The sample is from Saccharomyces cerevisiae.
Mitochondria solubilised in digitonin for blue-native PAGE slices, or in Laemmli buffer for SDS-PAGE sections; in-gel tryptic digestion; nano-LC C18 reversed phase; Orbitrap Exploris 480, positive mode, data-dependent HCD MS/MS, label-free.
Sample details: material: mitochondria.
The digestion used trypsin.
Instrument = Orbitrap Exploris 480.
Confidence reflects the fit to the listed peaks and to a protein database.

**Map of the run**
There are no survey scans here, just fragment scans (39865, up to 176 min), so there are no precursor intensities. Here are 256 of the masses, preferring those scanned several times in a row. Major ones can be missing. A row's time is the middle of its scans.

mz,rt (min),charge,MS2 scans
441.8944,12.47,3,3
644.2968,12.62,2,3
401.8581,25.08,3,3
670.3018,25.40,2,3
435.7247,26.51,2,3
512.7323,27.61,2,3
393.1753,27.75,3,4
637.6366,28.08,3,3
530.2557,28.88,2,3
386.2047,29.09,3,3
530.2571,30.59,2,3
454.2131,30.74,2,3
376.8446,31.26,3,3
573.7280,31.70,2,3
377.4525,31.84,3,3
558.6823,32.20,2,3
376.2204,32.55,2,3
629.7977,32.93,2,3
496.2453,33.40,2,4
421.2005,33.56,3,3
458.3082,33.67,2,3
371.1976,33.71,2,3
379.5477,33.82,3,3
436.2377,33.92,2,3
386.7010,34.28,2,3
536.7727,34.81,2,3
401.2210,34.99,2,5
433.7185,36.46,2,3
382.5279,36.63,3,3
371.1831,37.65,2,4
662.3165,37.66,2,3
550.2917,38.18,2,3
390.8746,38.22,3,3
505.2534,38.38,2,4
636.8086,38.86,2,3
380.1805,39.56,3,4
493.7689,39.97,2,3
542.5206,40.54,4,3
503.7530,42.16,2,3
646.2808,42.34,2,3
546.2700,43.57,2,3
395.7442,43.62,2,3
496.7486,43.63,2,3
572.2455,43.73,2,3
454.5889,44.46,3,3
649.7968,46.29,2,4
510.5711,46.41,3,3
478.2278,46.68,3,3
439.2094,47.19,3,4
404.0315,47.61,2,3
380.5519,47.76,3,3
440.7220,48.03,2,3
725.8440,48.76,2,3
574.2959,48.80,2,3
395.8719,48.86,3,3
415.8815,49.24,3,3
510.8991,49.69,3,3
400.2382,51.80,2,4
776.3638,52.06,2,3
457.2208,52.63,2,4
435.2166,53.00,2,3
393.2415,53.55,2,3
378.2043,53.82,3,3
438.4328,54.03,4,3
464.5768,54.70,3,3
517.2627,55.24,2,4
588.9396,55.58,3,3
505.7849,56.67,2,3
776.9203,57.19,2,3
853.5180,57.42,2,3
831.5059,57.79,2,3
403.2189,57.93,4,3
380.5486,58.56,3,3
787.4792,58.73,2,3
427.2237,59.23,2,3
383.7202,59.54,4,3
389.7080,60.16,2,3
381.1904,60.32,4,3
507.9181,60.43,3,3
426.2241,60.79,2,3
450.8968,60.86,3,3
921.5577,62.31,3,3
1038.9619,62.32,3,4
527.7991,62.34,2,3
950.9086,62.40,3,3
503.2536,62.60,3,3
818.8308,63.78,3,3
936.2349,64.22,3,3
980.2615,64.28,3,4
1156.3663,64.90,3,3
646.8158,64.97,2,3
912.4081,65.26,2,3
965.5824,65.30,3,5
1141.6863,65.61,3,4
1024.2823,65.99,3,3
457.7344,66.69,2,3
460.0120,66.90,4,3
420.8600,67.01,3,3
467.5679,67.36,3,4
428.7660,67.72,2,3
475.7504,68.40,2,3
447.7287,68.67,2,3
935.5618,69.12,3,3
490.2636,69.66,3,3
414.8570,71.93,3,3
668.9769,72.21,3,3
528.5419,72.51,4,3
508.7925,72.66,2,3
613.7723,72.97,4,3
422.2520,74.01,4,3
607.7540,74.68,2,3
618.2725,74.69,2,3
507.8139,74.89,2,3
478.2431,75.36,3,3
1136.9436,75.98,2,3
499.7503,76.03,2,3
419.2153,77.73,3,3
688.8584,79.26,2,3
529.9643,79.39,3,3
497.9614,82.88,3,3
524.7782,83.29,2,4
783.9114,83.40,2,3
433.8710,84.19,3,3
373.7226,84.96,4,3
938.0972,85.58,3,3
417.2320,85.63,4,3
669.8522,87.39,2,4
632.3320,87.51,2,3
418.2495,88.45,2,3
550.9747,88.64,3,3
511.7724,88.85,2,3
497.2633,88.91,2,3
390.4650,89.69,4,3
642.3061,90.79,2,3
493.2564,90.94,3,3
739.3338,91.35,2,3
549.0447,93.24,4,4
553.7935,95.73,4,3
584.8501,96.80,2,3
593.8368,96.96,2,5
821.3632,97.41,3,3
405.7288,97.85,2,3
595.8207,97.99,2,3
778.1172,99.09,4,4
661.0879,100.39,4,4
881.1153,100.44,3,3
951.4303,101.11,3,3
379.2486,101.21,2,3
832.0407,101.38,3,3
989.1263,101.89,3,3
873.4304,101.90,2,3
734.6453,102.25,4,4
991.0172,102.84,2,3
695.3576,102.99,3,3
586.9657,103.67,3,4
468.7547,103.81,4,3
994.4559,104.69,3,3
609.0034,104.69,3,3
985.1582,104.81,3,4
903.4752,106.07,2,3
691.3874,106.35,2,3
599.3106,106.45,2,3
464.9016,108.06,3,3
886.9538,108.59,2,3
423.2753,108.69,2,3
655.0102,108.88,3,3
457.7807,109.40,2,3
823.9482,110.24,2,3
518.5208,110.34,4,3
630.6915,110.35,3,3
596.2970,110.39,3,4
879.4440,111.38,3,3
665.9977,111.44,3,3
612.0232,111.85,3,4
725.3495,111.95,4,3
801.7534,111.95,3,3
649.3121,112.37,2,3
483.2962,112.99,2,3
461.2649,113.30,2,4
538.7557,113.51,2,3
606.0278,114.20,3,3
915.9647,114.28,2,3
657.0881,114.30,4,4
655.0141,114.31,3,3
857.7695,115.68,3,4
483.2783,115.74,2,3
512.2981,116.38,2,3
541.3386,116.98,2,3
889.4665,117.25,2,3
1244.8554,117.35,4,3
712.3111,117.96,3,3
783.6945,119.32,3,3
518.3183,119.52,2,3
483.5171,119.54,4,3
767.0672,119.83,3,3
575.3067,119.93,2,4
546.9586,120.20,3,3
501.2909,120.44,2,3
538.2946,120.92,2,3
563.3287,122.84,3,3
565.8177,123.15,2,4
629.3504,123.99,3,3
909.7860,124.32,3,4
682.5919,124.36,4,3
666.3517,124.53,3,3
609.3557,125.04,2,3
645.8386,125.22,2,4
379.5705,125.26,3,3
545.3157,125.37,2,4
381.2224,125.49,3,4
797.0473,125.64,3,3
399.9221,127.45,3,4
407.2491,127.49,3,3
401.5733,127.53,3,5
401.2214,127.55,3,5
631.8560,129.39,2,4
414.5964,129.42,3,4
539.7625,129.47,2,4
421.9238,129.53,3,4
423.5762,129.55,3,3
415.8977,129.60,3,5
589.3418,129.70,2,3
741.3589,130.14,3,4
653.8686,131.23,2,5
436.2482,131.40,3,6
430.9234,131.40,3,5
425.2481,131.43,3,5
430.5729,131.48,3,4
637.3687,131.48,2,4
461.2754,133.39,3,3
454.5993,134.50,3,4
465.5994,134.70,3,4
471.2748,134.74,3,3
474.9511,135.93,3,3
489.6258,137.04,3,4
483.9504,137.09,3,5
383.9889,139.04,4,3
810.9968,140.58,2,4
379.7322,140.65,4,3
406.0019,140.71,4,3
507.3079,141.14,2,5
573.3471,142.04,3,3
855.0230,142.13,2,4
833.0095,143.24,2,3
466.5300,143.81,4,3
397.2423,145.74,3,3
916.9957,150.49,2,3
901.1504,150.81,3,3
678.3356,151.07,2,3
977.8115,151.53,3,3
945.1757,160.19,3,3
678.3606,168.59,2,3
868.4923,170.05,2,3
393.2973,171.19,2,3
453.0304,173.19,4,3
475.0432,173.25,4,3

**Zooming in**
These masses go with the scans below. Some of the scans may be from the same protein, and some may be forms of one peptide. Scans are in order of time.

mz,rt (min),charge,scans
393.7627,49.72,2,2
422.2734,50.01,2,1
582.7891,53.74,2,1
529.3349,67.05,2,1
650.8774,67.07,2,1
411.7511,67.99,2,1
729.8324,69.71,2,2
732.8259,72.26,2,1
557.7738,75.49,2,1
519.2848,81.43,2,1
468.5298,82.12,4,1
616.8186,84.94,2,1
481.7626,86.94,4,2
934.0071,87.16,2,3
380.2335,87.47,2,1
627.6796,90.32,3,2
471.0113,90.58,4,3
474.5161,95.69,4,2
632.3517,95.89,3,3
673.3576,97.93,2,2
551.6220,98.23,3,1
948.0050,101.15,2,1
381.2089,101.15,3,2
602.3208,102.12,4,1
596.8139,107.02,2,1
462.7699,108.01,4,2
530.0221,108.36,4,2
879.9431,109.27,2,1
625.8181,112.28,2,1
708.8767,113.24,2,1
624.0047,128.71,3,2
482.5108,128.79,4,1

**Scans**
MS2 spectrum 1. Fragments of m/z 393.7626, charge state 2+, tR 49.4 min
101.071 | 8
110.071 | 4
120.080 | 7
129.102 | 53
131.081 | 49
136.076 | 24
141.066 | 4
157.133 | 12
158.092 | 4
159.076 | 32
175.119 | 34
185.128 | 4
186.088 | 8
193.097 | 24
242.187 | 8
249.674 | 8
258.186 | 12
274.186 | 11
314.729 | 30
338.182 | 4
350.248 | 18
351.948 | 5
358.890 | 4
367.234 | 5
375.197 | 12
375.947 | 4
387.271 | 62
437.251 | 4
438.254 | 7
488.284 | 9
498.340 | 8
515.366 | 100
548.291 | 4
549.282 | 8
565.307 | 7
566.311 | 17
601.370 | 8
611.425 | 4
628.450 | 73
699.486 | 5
Best candidate: SALKLVR
Estimated confidence: 0.99
Next best: nothing close
Source protein: Cytochrome b-c1 complex subunit 2, mitochondrial (QCR2, P07257)
Fragment matches: y4 (515.366), y5 (628.450), y3 (387.271), a2 (131.081), y1 (175.119), b2 (159.076), y5^2+ (314.729), y6^2+ (350.248), y4^2+ (258.186), internal AL-CO (157.133), y2 (274.186), internal LK (242.187), y4-NH3 (498.340), y4-NH3^2+ (249.674), y6 (699.486), internal AL (185.128), y1-NH3 (158.092), y5-NH3 (611.425), b2-H2O (141.066)

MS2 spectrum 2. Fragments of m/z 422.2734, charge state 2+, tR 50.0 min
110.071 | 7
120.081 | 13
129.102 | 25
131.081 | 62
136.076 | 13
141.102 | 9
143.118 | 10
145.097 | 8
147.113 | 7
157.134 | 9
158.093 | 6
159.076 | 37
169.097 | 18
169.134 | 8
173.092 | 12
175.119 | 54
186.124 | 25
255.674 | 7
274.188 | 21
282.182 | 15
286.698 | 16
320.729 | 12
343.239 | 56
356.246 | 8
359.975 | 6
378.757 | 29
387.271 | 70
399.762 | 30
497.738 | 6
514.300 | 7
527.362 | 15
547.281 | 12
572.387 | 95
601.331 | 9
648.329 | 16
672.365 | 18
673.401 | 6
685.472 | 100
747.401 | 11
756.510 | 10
Relative to scan 1, the neutral mass is about 57.02 Da heavier. The peaks in common include scan 1's b2, y1, y2 and y3. Moved by the same mass, divided by the ion's charge: scan 1's y4 to 572.387, y4^2+ to 286.698, y5 to 685.472, y5^2+ to 343.239, y6 to 756.510.
Best candidate: SALK[+57.0215]LVR
Estimated confidence: 0.90
Next best: nothing close
Source protein: Cytochrome b-c1 complex subunit 2, mitochondrial (QCR2, P07257)
Fragment matches: y5 (685.472), y4 (572.387), y3 (387.271), a2 (131.081), y5^2+ (343.239), y1 (175.119), b2 (159.076), y6^2+ (378.757), y2 (274.188), y4^2+ (286.698), y6 (756.510), y1-NH3 (158.093)

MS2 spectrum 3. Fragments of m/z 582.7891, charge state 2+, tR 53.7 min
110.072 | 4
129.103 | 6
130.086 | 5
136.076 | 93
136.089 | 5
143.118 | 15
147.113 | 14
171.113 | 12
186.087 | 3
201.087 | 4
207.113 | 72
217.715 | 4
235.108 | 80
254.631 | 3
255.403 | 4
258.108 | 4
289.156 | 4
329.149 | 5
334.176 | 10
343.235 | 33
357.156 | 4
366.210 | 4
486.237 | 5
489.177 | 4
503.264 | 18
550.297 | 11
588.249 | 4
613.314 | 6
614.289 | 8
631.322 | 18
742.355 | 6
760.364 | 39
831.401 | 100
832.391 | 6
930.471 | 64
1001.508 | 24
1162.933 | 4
Best candidate: YAVAEQC[+57.0215]PVK
Estimated confidence: 0.99
Next best: nothing close
Source protein: Cytochrome b-c1 complex subunit 2, mitochondrial (QCR2, P07257)
Fragment matches: y7 (831.401), imm Y (136.076), b2 (235.108), a2 (207.113), y8 (930.471), y6 (760.364), y3 (343.235), y9 (1001.508), y5 (631.322), y4 (503.264), internal AV-CO (143.118), y1 (147.113), internal AV (171.113), b3 (334.176), y6-H2O (742.355), y1-H2O (129.103), y1-NH3 (130.086), y4-NH3 (486.237), internal C[+57.0215]PV (357.156), internal AE (201.087), internal AEQC[+57.0215] (489.177), internal EQ (258.108)

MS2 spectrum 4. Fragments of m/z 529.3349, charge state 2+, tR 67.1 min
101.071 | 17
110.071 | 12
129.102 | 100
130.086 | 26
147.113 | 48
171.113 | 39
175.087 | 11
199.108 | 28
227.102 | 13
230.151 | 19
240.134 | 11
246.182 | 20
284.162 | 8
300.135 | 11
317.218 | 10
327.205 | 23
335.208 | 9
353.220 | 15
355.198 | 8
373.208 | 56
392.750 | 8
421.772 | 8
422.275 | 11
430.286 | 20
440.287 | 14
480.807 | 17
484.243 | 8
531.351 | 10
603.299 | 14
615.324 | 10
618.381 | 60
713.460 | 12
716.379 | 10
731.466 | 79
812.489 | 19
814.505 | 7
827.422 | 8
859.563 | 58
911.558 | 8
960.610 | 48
Best candidate: PTKISTLAVK
Estimated confidence: 0.99
Next best: nothing close
Source protein: Cytochrome b-c1 complex subunit 2, mitochondrial (QCR2, P07257)
Fragment matches: y1-H2O (129.102), y7 (731.466), y6 (618.381), y8 (859.563), internal STLA (373.208), y9 (960.610), y1 (147.113), a2 (171.113), b2 (199.108), y1-NH3 (130.086), b3 (327.205), y2 (246.182), y8^2+ (430.286), b8 (812.489), internal TK (230.151), y9^2+ (480.807), b4 (440.287), y7-H2O (713.460), b4-H2O (422.275), y5 (531.351), y3 (317.218), y8-NH3^2+ (421.772), b9 (911.558)

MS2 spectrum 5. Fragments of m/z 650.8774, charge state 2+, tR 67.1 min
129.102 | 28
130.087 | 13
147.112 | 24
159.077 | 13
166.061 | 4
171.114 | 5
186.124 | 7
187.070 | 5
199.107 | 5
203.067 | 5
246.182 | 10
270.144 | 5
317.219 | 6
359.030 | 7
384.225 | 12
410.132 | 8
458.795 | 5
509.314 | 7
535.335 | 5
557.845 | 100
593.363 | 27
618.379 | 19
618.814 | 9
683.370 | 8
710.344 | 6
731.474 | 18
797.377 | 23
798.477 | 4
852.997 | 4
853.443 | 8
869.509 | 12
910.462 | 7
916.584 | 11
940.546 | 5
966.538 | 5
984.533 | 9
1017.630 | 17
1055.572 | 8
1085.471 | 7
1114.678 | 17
Against scan 4, this peptide measures about 243.09 Da heavier. Shared peaks include that scan's y1, y2, y3, y6 and y7. Moved by the same mass: that scan's b4 to 683.370 (b6 here), b8 to 1055.572 (b10 here).
Best candidate: DAPTK[+57.0215]ISTLAVK
Estimated confidence: 0.90
Next best: nothing close
Source protein: Cytochrome b-c1 complex subunit 2, mitochondrial (QCR2, P07257)
Fragment matches: y10^2+ (557.845), y1-H2O (129.102), y11^2+ (593.363), y1 (147.112), y6 (618.379), y7 (731.474), y10 (1114.678), y9 (1017.630), y1-NH3 (130.087), a2 (159.077), internal PTK[+57.0215] (384.225), y8 (916.584), y2 (246.182), b9 (984.533), b10 (1055.572), b8-H2O (853.443), b6 (683.370), y9^2+ (509.314), y3 (317.219), b2 (187.070), y8^2+ (458.795), internal APT (270.144), internal PT (199.107), b9-H2O (966.538), internal AV (171.114)

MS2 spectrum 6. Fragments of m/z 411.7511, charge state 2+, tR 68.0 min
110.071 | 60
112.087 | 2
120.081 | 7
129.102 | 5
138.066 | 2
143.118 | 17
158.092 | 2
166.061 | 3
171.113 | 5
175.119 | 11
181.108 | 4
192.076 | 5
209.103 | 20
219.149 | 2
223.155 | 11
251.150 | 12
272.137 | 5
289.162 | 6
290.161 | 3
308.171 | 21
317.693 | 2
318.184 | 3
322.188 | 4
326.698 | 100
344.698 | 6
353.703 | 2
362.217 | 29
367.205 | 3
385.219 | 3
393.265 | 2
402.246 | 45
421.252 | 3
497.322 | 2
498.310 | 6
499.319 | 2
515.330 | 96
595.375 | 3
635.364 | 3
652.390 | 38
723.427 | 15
Best candidate: VAHLLNR
Estimated confidence: 0.99
Next best: nothing close
Source protein: Cytochrome b-c1 complex subunit 2, mitochondrial (QCR2, P07257)
Fragment matches: y5^2+ (326.698), y4 (515.330), imm H (110.071), y3 (402.246), y5 (652.390), y6^2+ (362.217), b3 (308.171), internal AH (209.103), a2 (143.118), y6 (723.427), internal HL (251.150), internal HL-CO (223.155), y1 (175.119), y2 (289.162), y2-NH3 (272.137), b2 (171.113), internal AHL (322.188), internal AH-CO (181.108), b3-H2O (290.161), b4 (421.252), y5-NH3 (635.364), y3-NH3 (385.219), y5-NH3^2+ (318.184), imm R-NH3 (112.087), y1-NH3 (158.092), y4-H2O (497.322), y6-NH3^2+ (353.703)

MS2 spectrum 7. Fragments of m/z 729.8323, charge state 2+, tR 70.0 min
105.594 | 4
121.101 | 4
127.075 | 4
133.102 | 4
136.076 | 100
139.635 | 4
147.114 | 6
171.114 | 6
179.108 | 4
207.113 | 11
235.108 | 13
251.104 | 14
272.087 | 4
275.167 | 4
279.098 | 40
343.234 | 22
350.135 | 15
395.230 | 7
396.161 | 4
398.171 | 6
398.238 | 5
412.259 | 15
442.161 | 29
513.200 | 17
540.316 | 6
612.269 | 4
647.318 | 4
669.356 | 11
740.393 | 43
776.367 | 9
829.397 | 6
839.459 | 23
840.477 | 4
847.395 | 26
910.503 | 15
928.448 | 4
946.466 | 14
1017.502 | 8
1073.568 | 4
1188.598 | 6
Best candidate: unknown

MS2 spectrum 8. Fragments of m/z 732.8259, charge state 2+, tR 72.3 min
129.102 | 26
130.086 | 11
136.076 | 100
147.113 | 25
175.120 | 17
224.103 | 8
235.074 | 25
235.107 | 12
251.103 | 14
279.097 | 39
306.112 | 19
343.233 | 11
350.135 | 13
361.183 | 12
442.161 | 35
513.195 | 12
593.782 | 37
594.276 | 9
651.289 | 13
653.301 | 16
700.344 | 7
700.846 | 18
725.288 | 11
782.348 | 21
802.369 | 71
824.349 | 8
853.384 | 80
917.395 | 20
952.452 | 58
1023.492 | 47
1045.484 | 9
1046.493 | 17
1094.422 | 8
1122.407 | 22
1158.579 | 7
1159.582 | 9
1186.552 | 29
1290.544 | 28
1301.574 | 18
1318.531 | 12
Relative to scan 3, the neutral mass is about 300.07 Da heavier. Recurring here: that scan's y1 and y3. Moved by the same mass: that scan's y9 to 1301.574 (y11 here).
Best candidate: YDYAVAEQC[+57.0215]PVK and a sodium ion in place of a proton (+21.982 Da), position not fixed by the fragments
Estimated confidence: 0.90
Next best: nothing close
Source protein: Cytochrome b-c1 complex subunit 2, mitochondrial (QCR2, P07257)
Fragment matches: imm Y (136.076), y7 (853.384), y8 (952.452), y9 (1023.492), b2 (279.097), y10^2+ (593.782), b3 (442.161), y10 (1186.552), a11 (1290.544), y1-H2O (129.102), y1 (147.113), b9 (1122.407), y6 (782.348), y11 (1301.574), a2 (251.103), internal DYA (350.135), y11^2+ (651.289), b11 (1318.531), b4 (513.195), internal YA (235.107), y1-NH3 (130.086), y3 (343.233), a9 (1094.422)

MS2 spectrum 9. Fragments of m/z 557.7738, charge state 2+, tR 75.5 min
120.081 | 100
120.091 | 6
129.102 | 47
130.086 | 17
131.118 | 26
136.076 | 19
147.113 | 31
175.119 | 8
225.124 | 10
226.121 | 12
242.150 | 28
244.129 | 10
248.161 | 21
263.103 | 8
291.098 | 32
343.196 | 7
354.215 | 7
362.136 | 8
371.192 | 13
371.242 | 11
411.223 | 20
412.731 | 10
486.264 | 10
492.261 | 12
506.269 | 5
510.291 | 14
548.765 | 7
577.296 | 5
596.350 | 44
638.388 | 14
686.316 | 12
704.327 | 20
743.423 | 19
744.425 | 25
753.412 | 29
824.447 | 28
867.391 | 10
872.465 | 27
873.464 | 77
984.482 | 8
Best candidate: [+27.9949]-DFADKVYTK
Estimated confidence: 0.90
Next best: nothing close
Source protein: Cytochrome b-c1 complex subunit 2, mitochondrial (QCR2, P07257)
Fragment matches: imm F (120.081), y1-H2O (129.102), b2 (291.098), y1 (147.113), y6 (753.412), y7 (824.447), y2 (248.161), b6 (704.327), y3 (411.223), imm Y (136.076), y1-NH3 (130.086), y4 (510.291), y5 (638.388), b6-H2O (686.316), y7^2+ (412.731), b7 (867.391), y8^2+ (486.264), internal DK (244.129), a2 (263.103), b3 (362.136), parent-H2O^2+ (548.765), internal DKV (343.196)

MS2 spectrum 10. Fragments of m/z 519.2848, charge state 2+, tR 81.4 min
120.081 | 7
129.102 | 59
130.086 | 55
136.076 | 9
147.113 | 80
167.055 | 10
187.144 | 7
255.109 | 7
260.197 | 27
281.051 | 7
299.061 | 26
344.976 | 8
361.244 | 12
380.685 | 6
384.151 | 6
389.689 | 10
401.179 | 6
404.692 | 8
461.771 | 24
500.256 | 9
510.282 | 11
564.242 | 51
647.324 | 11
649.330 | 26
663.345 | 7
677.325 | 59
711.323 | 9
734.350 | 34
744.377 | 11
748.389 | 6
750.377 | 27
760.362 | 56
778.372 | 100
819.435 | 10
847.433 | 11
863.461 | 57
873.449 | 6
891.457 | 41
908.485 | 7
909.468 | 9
Best candidate: DREYITLK
Estimated confidence: 0.99
Next best: nothing close
Source protein: Cytochrome b-c1 complex subunit 2, mitochondrial (QCR2, P07257)
Fragment matches: b6 (778.372), y1 (147.113), b5 (677.325), y1-H2O (129.102), a7 (863.461), b6-H2O (760.362), y1-NH3 (130.086), b4 (564.242), b7 (891.457), a6 (750.377), y2 (260.197), a5 (649.330), y7^2+ (461.771), y3 (361.244), parent-H2O^2+ (510.282), b6^2+ (389.689), imm Y (136.076), b2-NH3 (255.109), b6-H2O^2+ (380.685), b3-NH3 (384.151), b7-H2O (873.449), b3 (401.179)

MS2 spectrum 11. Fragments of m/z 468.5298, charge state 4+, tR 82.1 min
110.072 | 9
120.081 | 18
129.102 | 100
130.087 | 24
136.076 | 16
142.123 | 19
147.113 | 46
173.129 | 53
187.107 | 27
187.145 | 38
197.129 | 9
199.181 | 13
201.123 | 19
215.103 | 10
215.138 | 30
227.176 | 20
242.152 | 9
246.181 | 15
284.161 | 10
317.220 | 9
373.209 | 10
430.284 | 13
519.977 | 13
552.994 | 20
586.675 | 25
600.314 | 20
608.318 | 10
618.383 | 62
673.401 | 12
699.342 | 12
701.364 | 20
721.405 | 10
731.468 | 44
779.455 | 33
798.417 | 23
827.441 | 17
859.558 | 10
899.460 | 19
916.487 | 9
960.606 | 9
Against scan 5, the neutral mass is about 570.35 Da heavier. Recurring here: that scan's y1, y2, y3, y6 and y7.
Best candidate: LTVSARDAPTKISTLAVK
Estimated confidence: 0.99
Next best: nothing close
Source protein: Cytochrome b-c1 complex subunit 2, mitochondrial (QCR2, P07257)
Fragment matches: y1-H2O (129.102), y6 (618.383), internal TV-CO (173.129), y1 (147.113), y7 (731.468), a2 (187.145), y15^2+ (779.455), b2 (215.138), internal VS (187.107), y17^3+ (586.675), y1-NH3 (130.087), y16^3+ (552.994), internal TV (201.123), y2 (246.181), y15^3+ (519.977), y8^2+ (430.284), internal STLA (373.209), y8 (859.558), b14^2+ (721.405), y3 (317.220), y9 (960.606), b2-H2O (197.129)

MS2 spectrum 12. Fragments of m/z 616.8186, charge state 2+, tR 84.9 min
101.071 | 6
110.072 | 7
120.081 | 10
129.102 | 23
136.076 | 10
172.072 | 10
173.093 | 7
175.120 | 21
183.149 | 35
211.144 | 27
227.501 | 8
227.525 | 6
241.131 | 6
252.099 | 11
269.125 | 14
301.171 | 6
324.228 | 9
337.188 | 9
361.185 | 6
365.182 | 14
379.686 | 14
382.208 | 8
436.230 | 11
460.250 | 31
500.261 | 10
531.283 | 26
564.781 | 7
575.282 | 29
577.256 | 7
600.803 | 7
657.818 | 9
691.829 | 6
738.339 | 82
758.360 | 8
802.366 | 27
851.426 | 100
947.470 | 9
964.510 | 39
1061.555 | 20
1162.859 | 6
Best candidate: GNPLLYDGVER
Estimated confidence: 0.99
Next best: nothing close
Source protein: Cytochrome b-c1 complex subunit 2, mitochondrial (QCR2, P07257)
Fragment matches: y7 (851.426), y6 (738.339), y8 (964.510), internal PL-CO (183.149), y4 (460.250), y5 (575.282), internal PL (211.144), y9^2+ (531.283), y1 (175.120), y9 (1061.555), b3 (269.125), b4-NH3 (365.182), b3-NH3 (252.099), imm Y (136.076), b2 (172.072), y8-NH3 (947.470), internal PLL (324.228), b4 (382.208), a3 (241.131)

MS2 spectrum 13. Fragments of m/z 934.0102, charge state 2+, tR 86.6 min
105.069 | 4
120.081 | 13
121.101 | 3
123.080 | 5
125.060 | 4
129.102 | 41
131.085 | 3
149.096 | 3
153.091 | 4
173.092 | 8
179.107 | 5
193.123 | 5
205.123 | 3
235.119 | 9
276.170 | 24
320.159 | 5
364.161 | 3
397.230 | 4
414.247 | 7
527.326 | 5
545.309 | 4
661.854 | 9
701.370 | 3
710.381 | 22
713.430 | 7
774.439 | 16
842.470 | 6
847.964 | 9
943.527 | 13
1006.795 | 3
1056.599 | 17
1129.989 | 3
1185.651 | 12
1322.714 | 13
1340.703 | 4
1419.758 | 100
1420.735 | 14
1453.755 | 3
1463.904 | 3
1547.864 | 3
Best candidate: TAFKPHELTESVLPAAR
Estimated confidence: 0.99
Next best: nothing close
Source protein: Cytochrome b-c1 complex subunit 2, mitochondrial (QCR2, P07257)
Fragment matches: y13 (1419.758), internal FK (276.170), y13^2+ (710.381), y10 (1056.599), y14^2+ (774.439), y9 (943.527), imm F (120.081), y12 (1322.714), y11 (1185.651), y12^2+ (661.854), y15^2+ (847.964), internal PH (235.119), b2 (173.092), y4 (414.247), y7 (713.430), y8 (842.470), y5 (527.326), b3 (320.159), b5 (545.309), b12 (1340.703), b13 (1453.755), y14 (1547.864), internal PHE (364.161), y13-H2O^2+ (701.370)

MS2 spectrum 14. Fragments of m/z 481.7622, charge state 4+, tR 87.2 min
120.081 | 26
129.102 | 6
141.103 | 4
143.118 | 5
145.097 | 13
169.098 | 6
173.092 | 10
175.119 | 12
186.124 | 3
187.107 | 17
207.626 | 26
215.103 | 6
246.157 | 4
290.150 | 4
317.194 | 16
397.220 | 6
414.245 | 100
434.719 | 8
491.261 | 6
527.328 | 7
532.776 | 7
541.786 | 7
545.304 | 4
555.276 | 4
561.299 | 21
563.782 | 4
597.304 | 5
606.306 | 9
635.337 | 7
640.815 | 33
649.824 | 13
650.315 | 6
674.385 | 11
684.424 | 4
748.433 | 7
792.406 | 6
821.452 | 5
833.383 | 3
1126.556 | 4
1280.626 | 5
Best candidate: TAFKPH[+57.0215]ELTESVLPAAR
Estimated confidence: 0.35
Next best: TAFK[+57.0215]PHELTESVLPAAR (prob. 0.30); TAFKPHE[+57.0215]LTESVLPAAR (prob. 0.10); other (prob. 0.25)
Source protein: Cytochrome b-c1 complex subunit 2, mitochondrial (QCR2, P07257), if the peptide is right
Fragment matches (top candidate): y4 (414.245), b11-H2O^2+ (640.815), imm F (120.081), y4^2+ (207.626), internal SV (187.107), y3 (317.194), a2 (145.097), b11^2+ (649.824), y1 (175.119), b2 (173.092), b10^2+ (606.306), b7^2+ (434.719), b9^2+ (541.786), y5 (527.328), b9-H2O^2+ (532.776), b8^2+ (491.261), internal PA (169.098), y4-NH3 (397.220), b11-H2O (1280.626), b10-H2O^2+ (597.304), b7^3+ (290.150), y2 (246.157), internal PA-CO (141.103), b5 (545.304)

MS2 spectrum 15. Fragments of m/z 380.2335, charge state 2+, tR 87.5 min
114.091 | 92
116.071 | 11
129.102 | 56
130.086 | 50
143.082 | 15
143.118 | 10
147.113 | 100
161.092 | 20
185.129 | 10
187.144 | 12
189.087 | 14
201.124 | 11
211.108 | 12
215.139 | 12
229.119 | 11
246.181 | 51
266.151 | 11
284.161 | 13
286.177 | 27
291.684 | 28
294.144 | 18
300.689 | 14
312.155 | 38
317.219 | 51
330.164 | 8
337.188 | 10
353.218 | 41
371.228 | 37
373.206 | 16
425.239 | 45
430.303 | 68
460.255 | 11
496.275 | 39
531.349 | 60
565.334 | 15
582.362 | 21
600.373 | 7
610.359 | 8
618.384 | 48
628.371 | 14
Compared with scan 4, the neutral mass is about 298.20 Da lighter. The peaks in common include that scan's y1, y2, y3, y5 and y6.
Best candidate: [+27.9949]-ISTLAVK
Estimated confidence: 0.90
Next best: nothing close
Source protein: Cytochrome b-c1 complex subunit 2, mitochondrial (QCR2, P07257)
Fragment matches: y1 (147.113), a1 (114.091), y4 (430.303), y5 (531.349), y1-H2O (129.102), y3 (317.219), y2 (246.181), y1-NH3 (130.086), y6 (618.384), b4-H2O (425.239), b5-H2O (496.275), b3-H2O (312.155), parent-H2O^2+ (371.228), internal TLA (286.177), internal ST-CO (161.092), internal STLA (373.206), internal ST (189.087), y6-H2O^2+ (300.689), b2-H2O (211.108), internal TL (215.139), internal TL-CO (187.144), b2 (229.119), a2 (201.124), internal LA (185.129), b3 (330.164), y6-H2O (600.373)

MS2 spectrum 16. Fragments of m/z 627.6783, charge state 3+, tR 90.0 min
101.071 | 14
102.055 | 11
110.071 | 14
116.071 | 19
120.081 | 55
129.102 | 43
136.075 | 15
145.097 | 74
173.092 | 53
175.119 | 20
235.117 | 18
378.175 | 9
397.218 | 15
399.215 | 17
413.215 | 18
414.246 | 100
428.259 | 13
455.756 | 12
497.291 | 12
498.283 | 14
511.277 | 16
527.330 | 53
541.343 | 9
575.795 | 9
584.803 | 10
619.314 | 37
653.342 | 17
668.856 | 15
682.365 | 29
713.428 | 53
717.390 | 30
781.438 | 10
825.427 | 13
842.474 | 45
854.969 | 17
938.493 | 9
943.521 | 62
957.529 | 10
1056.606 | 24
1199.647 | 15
Relative to scan 13, this peptide measures about 14.01 Da heavier. Recurring here: that scan's b2, y4, y5, y7, y8, y9 and y10. Moved by the same mass, divided by the ion's charge: that scan's y11 to 1199.647, y12^2+ to 668.856, y13^2+ to 717.390, y14^2+ to 781.438, y15^2+ to 854.969.
Best candidate: TAFKPHE[+14.0157]LTESVLPAAR
Estimated confidence: 0.90
Next best: nothing close
Source protein: Cytochrome b-c1 complex subunit 2, mitochondrial (QCR2, P07257)
Fragment matches: y4 (414.246), a2 (145.097), y9 (943.521), imm F (120.081), b2 (173.092), y7 (713.428), y5 (527.330), y8 (842.474), b11-H2O^2+ (619.314), y13^2+ (717.390), b6 (682.365), y10 (1056.606), y1 (175.119), b7^2+ (413.215), internal PH (235.117), y15^2+ (854.969), b9-H2O^2+ (511.277), y4-NH3 (397.218), y12^2+ (668.856), y11 (1199.647), imm H (110.071), b7 (825.427), imm E (102.055), b10^2+ (584.803), y14^2+ (781.438), b10-H2O^2+ (575.795), internal PHE[+14.0157] (378.175)

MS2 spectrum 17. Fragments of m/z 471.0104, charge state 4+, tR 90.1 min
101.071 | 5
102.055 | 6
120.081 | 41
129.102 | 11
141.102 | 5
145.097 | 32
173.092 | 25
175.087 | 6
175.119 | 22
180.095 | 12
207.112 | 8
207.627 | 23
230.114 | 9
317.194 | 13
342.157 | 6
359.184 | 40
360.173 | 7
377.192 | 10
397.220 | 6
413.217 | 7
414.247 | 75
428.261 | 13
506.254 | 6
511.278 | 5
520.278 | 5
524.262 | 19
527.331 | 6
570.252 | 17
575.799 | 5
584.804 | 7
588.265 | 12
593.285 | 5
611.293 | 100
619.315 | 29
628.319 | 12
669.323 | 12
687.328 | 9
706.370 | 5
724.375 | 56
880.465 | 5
Same neutral mass as scan 16, in a different charge state and at about the same time. The peaks in common include scan 16's b2, b7^2+, b10^2+, y1, y4 and y5.
Best candidate: TAFKPHE[+14.0157]LTESVLPAAR
Estimated confidence: 0.75
Next best: TAFK[+14.0157]PHELTESVLPAAR (prob. 0.05); TAFKPHELTE[+14.0157]SVLPAAR (prob. 0.05); other (prob. 0.15)
Source protein: Cytochrome b-c1 complex subunit 2, mitochondrial (QCR2, P07257)
Fragment matches (top candidate): y4 (414.247), imm F (120.081), a2 (145.097), b11-H2O^2+ (619.315), b2 (173.092), y4^2+ (207.627), y1 (175.119), y3 (317.194), b11^2+ (628.319), b10^2+ (584.804), b7^2+ (413.217), imm E (102.055), y4-NH3 (397.220), y5 (527.331), b10-H2O^2+ (575.799), b9^2+ (520.278), b9-H2O^2+ (511.278)

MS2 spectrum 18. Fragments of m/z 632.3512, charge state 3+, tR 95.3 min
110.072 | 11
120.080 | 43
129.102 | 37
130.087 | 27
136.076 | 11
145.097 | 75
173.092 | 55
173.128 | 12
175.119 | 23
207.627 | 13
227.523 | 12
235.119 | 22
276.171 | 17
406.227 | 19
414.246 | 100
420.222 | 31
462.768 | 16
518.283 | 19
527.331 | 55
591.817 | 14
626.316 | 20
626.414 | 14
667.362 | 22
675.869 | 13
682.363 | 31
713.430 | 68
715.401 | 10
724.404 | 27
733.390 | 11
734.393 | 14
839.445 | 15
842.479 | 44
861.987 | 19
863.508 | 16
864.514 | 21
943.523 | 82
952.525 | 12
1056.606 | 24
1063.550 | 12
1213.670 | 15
Best candidate: TAFK[+14.0157]PHE[+14.0157]LTESVLPAAR
Estimated confidence: 0.30
Next best: other (prob. 0.70)
Source protein: Cytochrome b-c1 complex subunit 2, mitochondrial (QCR2, P07257), if the peptide is right
Fragment matches: y4 (414.246), y9 (943.523), a2 (145.097), y7 (713.430), y5 (527.331), b2 (173.092), y8 (842.479), imm F (120.080), b7^2+ (420.222), y10 (1056.606), y1 (175.119), internal PH (235.119), b11-H2O^2+ (626.316), b9-H2O^2+ (518.283), y15^2+ (861.987), b7 (839.445), b10^2+ (591.817), y4^2+ (207.627), b8 (952.525), imm H (110.072)

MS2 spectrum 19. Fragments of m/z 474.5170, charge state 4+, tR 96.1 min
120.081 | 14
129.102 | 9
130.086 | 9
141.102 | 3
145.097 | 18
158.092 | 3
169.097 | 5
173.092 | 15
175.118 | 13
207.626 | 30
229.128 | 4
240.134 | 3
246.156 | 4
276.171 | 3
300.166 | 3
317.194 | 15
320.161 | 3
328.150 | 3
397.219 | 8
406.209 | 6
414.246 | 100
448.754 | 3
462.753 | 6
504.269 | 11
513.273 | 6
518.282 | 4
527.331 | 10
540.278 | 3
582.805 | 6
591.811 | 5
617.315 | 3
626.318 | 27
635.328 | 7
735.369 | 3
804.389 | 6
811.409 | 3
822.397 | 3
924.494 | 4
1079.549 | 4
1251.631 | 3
Relative to scan 16, the neutral mass is about 14.03 Da heavier. The peaks in common include scan 16's b2, y1, y4 and y5. Shifted by that mass, divided by the ion's charge: that scan's b10^2+ to 591.811.
Best candidate: TAFKPHE[+14.0157]LTE[+14.0157]SVLPAAR
Estimated confidence: 0.80
Next best: TAFK[+14.0157]PHE[+14.0157]LTESVLPAAR (prob. 0.05); TAFK[+14.0157]PHELTE[+14.0157]SVLPAAR (prob. 0.05)
Source protein: Cytochrome b-c1 complex subunit 2, mitochondrial (QCR2, P07257)
Fragment matches (top candidate): y4 (414.246), y4^2+ (207.626), b11-H2O^2+ (626.318), a2 (145.097), b2 (173.092), y3 (317.194), imm F (120.081), y1 (175.118), y5 (527.331), y4-NH3 (397.219), b11^2+ (635.328), b10-H2O^2+ (582.805), internal PA (169.097), b10^2+ (591.811), y2 (246.156), y2-NH3 (229.128), internal PA-CO (141.102), b3 (320.161), internal PAA (240.134), b11-H2O (1251.631), internal FK (276.171), internal PHE[+14.0157]LTE[+14.0157] (735.369), y1-NH3 (158.092), y3-NH3 (300.166)

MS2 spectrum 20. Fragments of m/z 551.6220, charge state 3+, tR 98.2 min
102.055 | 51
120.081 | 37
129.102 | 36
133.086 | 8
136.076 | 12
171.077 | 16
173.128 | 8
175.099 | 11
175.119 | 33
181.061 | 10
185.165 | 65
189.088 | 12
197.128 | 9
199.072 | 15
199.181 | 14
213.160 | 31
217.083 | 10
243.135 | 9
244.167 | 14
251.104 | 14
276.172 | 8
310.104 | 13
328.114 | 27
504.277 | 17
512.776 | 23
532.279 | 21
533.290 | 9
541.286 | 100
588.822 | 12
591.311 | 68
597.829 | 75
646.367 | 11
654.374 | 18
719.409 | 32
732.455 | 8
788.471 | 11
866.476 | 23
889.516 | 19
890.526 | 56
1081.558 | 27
Best candidate: ESELLGGTFKSTLDR
Estimated confidence: 0.99
Next best: nothing close
Source protein: Cytochrome b-c1 complex subunit 2, mitochondrial (QCR2, P07257)
Fragment matches: y10^2+ (541.286), y11^2+ (597.829), y5 (591.311), a1 (102.055), imm F (120.081), y1 (175.119), y6 (719.409), b3-H2O (328.114), y10 (1081.558), y9^2+ (512.776), y7 (866.476), y10-H2O^2+ (532.279), y12^2+ (654.374), y4 (504.277), b2-H2O (199.072), y11-H2O^2+ (588.822), a2 (189.088), b2 (217.083), internal EL (243.135), internal FK (276.172)

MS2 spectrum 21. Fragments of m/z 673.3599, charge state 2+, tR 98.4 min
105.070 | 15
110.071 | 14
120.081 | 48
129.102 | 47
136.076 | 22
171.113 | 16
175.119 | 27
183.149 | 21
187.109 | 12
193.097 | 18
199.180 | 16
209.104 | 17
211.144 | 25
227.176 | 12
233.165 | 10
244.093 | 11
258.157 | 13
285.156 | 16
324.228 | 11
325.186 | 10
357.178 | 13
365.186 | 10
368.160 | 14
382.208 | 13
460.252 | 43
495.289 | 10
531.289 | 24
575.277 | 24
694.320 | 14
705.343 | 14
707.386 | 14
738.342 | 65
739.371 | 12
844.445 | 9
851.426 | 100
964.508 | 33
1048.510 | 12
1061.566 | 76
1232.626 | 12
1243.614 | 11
Relative to scan 12, this peptide measures about 113.08 Da heavier. The peaks in common include that scan's y1, y4, y5, y6, y7, y8, y9 and y9^2+. Shifted by that mass: that scan's b2 to 285.156 (b3 here), b3 to 382.208 (b4 here), b4 to 495.289 (b5 here).
Best candidate: LGNPLLYDGVER
Estimated confidence: 0.99
Next best: nothing close
Source protein: Cytochrome b-c1 complex subunit 2, mitochondrial (QCR2, P07257)
Fragment matches: y7 (851.426), y9 (1061.566), y6 (738.342), y4 (460.252), y8 (964.508), y1 (175.119), internal PL (211.144), y9^2+ (531.289), y5 (575.277), imm Y (136.076), internal PL-CO (183.149), b2 (171.113), internal LL-CO (199.180), b3 (285.156), b4 (382.208), internal LL (227.176), y11 (1232.626), internal PLL (324.228), internal NPL (325.186), b5 (495.289)

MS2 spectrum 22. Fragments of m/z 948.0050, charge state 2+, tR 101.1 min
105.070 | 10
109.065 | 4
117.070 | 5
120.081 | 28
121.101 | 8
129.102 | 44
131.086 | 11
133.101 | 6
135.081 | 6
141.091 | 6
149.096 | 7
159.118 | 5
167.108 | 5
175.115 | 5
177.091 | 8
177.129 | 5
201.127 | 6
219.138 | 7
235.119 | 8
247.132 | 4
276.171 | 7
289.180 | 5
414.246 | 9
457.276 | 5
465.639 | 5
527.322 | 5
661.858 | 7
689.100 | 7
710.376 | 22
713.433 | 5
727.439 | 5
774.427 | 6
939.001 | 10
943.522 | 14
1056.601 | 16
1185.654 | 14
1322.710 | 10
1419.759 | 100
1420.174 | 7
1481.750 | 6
Relative to scan 13, this peptide measures about 27.99 Da heavier. Recurring here: that scan's y7, y9, y10, y11, y12, y12^2+, y13 and y14^2+. Moved by the same mass: that scan's b13 to 1481.750.
Best candidate: [+27.9949]-TAFKPHELTESVLPAAR
Estimated confidence: 0.80
Next best: other (prob. 0.20)
Source protein: Cytochrome b-c1 complex subunit 2, mitochondrial (QCR2, P07257), if the peptide is right
Fragment matches: y13 (1419.759), imm F (120.081), b6 (710.376), y10 (1056.601), y9 (943.522), y11 (1185.654), parent-H2O^2+ (939.001), y12 (1322.710), y4 (414.246), internal PH (235.119), y12^2+ (661.858), internal FK (276.171), y14^2+ (774.427), b13 (1481.750), y7 (713.433), y5 (527.322)

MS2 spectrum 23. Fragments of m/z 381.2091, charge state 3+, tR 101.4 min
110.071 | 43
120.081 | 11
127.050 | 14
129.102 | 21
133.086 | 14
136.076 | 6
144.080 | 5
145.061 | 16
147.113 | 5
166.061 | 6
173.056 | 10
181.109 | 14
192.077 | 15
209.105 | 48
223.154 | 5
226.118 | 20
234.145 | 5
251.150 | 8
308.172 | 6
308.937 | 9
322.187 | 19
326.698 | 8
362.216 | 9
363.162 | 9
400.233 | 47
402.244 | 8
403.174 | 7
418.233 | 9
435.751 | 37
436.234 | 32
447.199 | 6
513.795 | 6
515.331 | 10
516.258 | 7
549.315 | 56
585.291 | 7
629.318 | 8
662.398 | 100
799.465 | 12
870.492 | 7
Best candidate: DGVAHLLNRF
Estimated confidence: 0.99
Next best: nothing close
Source protein: Cytochrome b-c1 complex subunit 2, mitochondrial (QCR2, P07257)
Fragment matches: y5 (662.398), y4 (549.315), internal AH (209.105), y6^2+ (400.233), imm H (110.071), y7^2+ (435.751), y3 (436.234), y2 (322.187), a2 (145.061), internal AH-CO (181.109), y6 (799.465), imm F (120.081), b2 (173.056), internal HL (251.150), y7 (870.492), internal VAH (308.172), y9^2+ (513.795), internal HL-CO (223.154)

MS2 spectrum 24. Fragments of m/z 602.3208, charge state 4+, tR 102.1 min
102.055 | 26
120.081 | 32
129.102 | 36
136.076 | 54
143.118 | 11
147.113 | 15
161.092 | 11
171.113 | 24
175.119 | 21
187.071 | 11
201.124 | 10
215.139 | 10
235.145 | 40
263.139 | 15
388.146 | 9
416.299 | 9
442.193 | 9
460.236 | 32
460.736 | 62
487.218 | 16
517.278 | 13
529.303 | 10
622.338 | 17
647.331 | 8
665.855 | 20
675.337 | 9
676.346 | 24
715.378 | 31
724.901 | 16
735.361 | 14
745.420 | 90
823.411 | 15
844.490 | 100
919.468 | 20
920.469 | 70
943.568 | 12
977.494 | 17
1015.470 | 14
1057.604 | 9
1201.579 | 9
Best candidate: VYTKENLEVSGENVVE[+14.0157]ADLKR
Estimated confidence: 0.60
Next best: VYTKENLEVSGENVVEAD[+14.0157]LKR (prob. 0.30)
Source protein: Cytochrome b-c1 complex subunit 2, mitochondrial (QCR2, P07257)
Fragment matches (top candidate): y7 (844.490), y6 (745.420), imm Y (136.076), a2 (235.145), y13^2+ (715.378), imm E (102.055), y1 (175.119), y12^2+ (665.855), y11^2+ (622.338), b8 (977.494), b2 (263.139), b6 (735.361), y8 (943.568), internal GE (187.071), y9^2+ (529.303), b12^2+ (675.337), y3 (416.299), y9 (1057.604), internal SGEN (388.146)

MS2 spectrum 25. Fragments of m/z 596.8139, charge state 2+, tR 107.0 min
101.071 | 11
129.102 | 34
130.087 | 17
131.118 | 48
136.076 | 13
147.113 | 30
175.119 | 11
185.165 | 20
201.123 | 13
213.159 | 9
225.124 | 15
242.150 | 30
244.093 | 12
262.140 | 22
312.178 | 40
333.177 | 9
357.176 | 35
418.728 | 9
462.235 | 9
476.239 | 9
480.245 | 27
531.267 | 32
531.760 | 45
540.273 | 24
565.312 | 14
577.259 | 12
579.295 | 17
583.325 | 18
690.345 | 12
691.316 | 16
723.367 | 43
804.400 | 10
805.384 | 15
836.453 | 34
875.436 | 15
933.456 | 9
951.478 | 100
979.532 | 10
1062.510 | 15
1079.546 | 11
Best candidate: LQDIKDFADK
Estimated confidence: 0.99
Next best: nothing close
Source protein: Cytochrome b-c1 complex subunit 2, mitochondrial (QCR2, P07257)
Fragment matches: y8 (951.478), y9-NH3^2+ (531.760), y6 (723.367), b3 (357.176), y1-H2O (129.102), y7 (836.453), y9-H2O^2+ (531.267), y1 (147.113), b2 (242.150), y4 (480.245), y9^2+ (540.273), y2 (262.140), y1-NH3 (130.087), b2-NH3 (225.124), y9-NH3 (1062.510), internal QD (244.093), y5-H2O (577.259), imm Q (101.071), y9 (1079.546), y7^2+ (418.728), y4-H2O (462.235), y3 (333.177), y8^2+ (476.239)

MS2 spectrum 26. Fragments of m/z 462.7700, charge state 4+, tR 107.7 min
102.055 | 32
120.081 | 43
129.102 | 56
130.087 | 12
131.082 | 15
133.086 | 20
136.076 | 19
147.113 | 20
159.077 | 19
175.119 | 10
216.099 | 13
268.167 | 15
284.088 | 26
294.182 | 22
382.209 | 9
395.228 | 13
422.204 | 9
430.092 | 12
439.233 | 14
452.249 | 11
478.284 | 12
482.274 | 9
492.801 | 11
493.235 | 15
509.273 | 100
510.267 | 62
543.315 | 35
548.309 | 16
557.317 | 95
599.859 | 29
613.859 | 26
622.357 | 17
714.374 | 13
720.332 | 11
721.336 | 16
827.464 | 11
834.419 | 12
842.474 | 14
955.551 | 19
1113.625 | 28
Best candidate: SALKLVRESELLGGTFK
Estimated confidence: 0.99
Next best: nothing close
Source protein: Cytochrome b-c1 complex subunit 2, mitochondrial (QCR2, P07257)
Fragment matches: y5 (509.273), b10^2+ (557.317), y1-H2O (129.102), imm F (120.081), imm E (102.055), b10 (1113.625), b11^2+ (613.859), y2 (294.182), y1 (147.113), b2 (159.077), y6 (622.357), b10-H2O^2+ (548.309), a2 (131.082), b16-H2O^2+ (842.474), y3 (395.228), internal GGT (216.099), y1-NH3 (130.087), b9^2+ (492.801), y4 (452.249)

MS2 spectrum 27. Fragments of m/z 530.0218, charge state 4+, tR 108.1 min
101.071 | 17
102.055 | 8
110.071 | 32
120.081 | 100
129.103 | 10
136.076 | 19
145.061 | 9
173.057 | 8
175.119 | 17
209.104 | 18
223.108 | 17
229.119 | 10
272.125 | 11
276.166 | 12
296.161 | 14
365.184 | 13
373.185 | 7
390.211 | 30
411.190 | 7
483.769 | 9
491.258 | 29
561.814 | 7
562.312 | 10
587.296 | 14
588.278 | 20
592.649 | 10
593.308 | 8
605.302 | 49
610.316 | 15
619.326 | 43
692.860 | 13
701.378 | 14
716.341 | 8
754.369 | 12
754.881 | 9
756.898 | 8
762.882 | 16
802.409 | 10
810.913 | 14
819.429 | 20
Best candidate: DGVAHLLNRFNFQNTNTR
Estimated confidence: 0.99
Next best: nothing close
Source protein: Cytochrome b-c1 complex subunit 2, mitochondrial (QCR2, P07257)
Fragment matches: imm F (120.081), y5 (605.302), b11^2+ (619.326), imm H (110.071), y3 (390.211), y4 (491.258), y13^2+ (819.429), y5-NH3 (588.278), internal AH (209.104), y1 (175.119), imm Q (101.071), y12^2+ (762.882), b11-H2O^2+ (610.316), y13-NH3^2+ (810.913), y5-H2O (587.296), b12^2+ (692.860), y2 (276.166), y12-NH3^2+ (754.369), b3 (272.125), b10^2+ (562.312), a2 (145.061), b2 (173.057), y6-NH3 (716.341), b13^2+ (756.898), b6 (593.308), y3-NH3 (373.185)

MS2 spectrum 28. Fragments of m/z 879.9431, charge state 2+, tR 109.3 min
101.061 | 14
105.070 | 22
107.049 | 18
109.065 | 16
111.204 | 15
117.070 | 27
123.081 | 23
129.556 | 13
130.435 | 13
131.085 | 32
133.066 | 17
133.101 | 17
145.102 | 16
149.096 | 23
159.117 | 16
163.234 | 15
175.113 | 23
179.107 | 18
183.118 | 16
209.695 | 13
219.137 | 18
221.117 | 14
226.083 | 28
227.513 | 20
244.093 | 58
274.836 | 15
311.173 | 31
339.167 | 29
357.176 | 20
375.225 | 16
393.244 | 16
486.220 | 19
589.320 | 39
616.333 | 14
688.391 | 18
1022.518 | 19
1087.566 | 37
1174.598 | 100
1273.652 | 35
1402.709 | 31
Best candidate: ENLEVSGENVVE[+14.0157]ADLK
Estimated confidence: 0.85
Next best: other (prob. 0.15)
Source protein: Cytochrome b-c1 complex subunit 2, mitochondrial (QCR2, P07257)
Fragment matches: y11 (1174.598), b2 (244.093), y5 (589.320), y10 (1087.566), y13 (1402.709), b3-H2O (339.167), b2-H2O (226.083), b3 (357.176), b4 (486.220), y6 (688.391), y3 (375.225)

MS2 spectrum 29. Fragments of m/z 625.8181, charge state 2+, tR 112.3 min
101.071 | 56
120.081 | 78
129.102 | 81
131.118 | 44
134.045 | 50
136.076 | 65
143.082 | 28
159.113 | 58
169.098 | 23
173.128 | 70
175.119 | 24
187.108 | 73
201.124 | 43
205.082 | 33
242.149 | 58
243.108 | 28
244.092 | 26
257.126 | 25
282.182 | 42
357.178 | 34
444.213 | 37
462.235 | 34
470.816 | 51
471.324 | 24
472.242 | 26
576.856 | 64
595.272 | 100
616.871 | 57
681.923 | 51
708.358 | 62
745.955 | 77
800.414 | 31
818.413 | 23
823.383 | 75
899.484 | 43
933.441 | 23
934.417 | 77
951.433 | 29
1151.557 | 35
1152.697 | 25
Best candidate: VSLQDIKDFAD
Estimated confidence: 0.99
Next best: nothing close
Source protein: Cytochrome b-c1 complex subunit 2, mitochondrial (QCR2, P07257)
Fragment matches: y5 (595.272), imm F (120.081), y8-NH3 (934.417), y7 (823.383), b2 (187.108), internal SL-CO (173.128), y6 (708.358), internal LQ (242.149), a2 (159.113), imm Q (101.071), y1 (134.045), b8 (899.484), internal SL (201.124), b3-H2O (282.182), y10 (1151.557), internal KDFA (462.235), internal LQD (357.178), y2 (205.082), y8 (951.433), internal DIKD (472.242), internal QD (244.092), b2-H2O (169.098)

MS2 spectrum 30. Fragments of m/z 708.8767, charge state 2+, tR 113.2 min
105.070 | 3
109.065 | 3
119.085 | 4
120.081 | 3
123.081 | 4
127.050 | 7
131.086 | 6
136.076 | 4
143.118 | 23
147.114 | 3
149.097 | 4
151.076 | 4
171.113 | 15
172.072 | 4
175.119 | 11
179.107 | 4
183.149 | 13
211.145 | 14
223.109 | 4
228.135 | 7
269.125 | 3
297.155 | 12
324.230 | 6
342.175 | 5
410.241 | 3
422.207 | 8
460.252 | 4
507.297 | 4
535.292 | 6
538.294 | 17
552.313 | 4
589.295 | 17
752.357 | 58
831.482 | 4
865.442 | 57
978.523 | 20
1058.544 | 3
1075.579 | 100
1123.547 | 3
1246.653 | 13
Best candidate: unidentified

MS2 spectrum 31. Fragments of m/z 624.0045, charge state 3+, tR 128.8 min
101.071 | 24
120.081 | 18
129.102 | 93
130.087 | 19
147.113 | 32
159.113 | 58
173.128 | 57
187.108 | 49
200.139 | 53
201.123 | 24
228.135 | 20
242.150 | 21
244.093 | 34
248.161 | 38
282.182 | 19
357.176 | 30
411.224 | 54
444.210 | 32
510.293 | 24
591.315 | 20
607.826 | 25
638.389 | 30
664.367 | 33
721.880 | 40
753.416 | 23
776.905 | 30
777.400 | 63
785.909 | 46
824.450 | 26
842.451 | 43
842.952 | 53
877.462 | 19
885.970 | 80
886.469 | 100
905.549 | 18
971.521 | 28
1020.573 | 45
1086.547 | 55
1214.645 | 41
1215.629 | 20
Relative to scan 29, the neutral mass is about 619.37 Da heavier. Shared peaks include that scan's b2. Shifted by that mass: scan 29's y1 to 753.416 (y6 here), y2 to 824.450 (y7 here), y5 to 1214.645 (y10 here).
Best candidate: VSLQDIKDFADKVYTK
Estimated confidence: 0.99
Next best: nothing close
Source protein: Cytochrome b-c1 complex subunit 2, mitochondrial (QCR2, P07257)
Fragment matches: y15^2+ 13C (886.469), y1-H2O (129.102), y15^2+ (885.970), y13-NH3^2+ (777.400), a2 (159.113), internal SL-CO (173.128), y9 (1086.547), y3 (411.224), y14^2+ 13C (842.952), b2 (187.108), y13^2+ (785.909), y14^2+ (842.451), y10 (1214.645), y12^2+ (721.880), y2 (248.161), internal QD (244.093), y11^2+ (664.367), y1 (147.113), internal SLQD (444.210), y13-H2O^2+ (776.905), y5 (638.389), internal LQD (357.176), y8 (971.521), y7 (824.450), y10^2+ (607.826), y4 (510.293), imm Q (101.071), internal SL (201.123), y6 (753.416), internal LQ (242.150), b3-H2O (282.182), y15-NH3^2+ (877.462), y1-NH3 (130.087), imm F (120.081)

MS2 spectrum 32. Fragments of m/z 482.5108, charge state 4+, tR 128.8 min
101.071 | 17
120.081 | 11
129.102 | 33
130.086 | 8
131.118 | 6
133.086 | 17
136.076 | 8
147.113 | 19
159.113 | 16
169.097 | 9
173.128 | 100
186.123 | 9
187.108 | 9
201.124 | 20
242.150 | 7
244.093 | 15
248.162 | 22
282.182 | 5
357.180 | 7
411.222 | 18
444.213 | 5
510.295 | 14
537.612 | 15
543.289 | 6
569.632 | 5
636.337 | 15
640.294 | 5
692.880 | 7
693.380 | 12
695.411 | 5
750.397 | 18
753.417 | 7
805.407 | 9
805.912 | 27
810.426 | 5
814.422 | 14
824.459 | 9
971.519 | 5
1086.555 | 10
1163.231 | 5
Relative to scan 31, the neutral mass is about 57.02 Da heavier. Recurring here: that scan's y1, y2, y3, y4, y6, y7, y8 and y9. Shifted by that mass, divided by the ion's charge: that scan's y10^2+ to 636.337, y11^2+ to 692.880, y12^2+ to 750.397, y13^2+ to 814.422.
Best candidate: VSLQDIK[+57.0215]DFADKVYTK
Estimated confidence: 0.70
Next best: other (prob. 0.30)
Source protein: Cytochrome b-c1 complex subunit 2, mitochondrial (QCR2, P07257), if the peptide is right
Fragment matches: internal SL-CO (173.128), y1-H2O (129.102), y13-NH3^2+ (805.912), y2 (248.162), internal SL (201.124), y1 (147.113), y3 (411.222), y12^2+ (750.397), imm Q (101.071), a2 (159.113), y10^2+ (636.337), internal QD (244.093), y13^2+ (814.422), y4 (510.295), y11^2+ 13C (693.380), imm F (120.081), y9 (1086.555), b2-H2O (169.097), b2 (187.108), y13-H2O^2+ (805.407), y7 (824.459), y1-NH3 (130.086), imm Y (136.076), y11^2+ (692.880), internal LQ (242.150), internal LQD (357.180), y6 (753.417), y13^3+ (543.289), b3-H2O (282.182), internal SLQD (444.213), y8 (971.519)

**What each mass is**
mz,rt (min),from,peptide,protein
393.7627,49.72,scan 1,SALKLVR,QCR2
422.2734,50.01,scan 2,SALK[+57.0215]LVR,QCR2
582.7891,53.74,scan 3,YAVAEQC[+57.0215]PVK,QCR2
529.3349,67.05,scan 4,PTKISTLAVK,QCR2
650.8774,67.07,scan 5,DAPTK[+57.0215]ISTLAVK,QCR2
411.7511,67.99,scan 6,VAHLLNR,QCR2
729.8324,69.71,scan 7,no label,-
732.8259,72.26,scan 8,YDYAVAEQC[+57.0215]PVK with a sodium ion in place of a proton (+21.982 Da); the site is not settled,QCR2
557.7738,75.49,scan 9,[+27.9949]-DFADKVYTK,QCR2
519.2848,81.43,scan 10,DREYITLK,QCR2
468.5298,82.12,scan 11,LTVSARDAPTKISTLAVK,QCR2
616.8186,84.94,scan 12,GNPLLYDGVER,QCR2
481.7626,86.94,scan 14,TAFKPH[+57.0215]ELTESVLPAAR (only a guess),"QCR2, if the peptide is right"
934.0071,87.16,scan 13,TAFKPHELTESVLPAAR,QCR2
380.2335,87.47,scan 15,[+27.9949]-ISTLAVK,QCR2
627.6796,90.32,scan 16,TAFKPHE[+14.0157]LTESVLPAAR,QCR2
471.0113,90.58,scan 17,TAFKPHE[+14.0157]LTESVLPAAR (site uncertain),QCR2
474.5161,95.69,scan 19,TAFKPHE[+14.0157]LTE[+14.0157]SVLPAAR (site uncertain),QCR2
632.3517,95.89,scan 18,TAFK[+14.0157]PHE[+14.0157]LTESVLPAAR (only a guess),"QCR2, if the peptide is right"
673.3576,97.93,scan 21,LGNPLLYDGVER,QCR2
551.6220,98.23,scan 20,ESELLGGTFKSTLDR,QCR2
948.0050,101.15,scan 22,[+27.9949]-TAFKPHELTESVLPAAR (uncertain),"QCR2, if the peptide is right"
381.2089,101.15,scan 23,DGVAHLLNRF,QCR2
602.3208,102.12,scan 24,VYTKENLEVSGENVVE[+14.0157]ADLKR (site uncertain),QCR2
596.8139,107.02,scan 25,LQDIKDFADK,QCR2
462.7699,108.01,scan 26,SALKLVRESELLGGTFK,QCR2
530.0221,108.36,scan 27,DGVAHLLNRFNFQNTNTR,QCR2
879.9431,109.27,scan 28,ENLEVSGENVVE[+14.0157]ADLK,QCR2
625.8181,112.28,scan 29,VSLQDIKDFAD,QCR2
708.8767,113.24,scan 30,no label,-
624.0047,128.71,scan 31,VSLQDIKDFADKVYTK,QCR2
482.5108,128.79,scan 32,VSLQDIK[+57.0215]DFADKVYTK (uncertain),"QCR2, if the peptide is right"

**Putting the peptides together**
- Scans 1, 2, 3, 4, 5, 6, 8, 9, 10, 11, 12, 13, 15, 16, 17, 19, 20, 21, 23, 24, 25, 26, 27, 28, 29 and 31: 22 peptides of Cytochrome b-c1 complex subunit 2, mitochondrial (QCR2, P07257). These scans cover residues 17-34, 45-90, 112-140 and 155-199 of its 368 residues. Scans 14, 18, 22 and 32 may belong here too.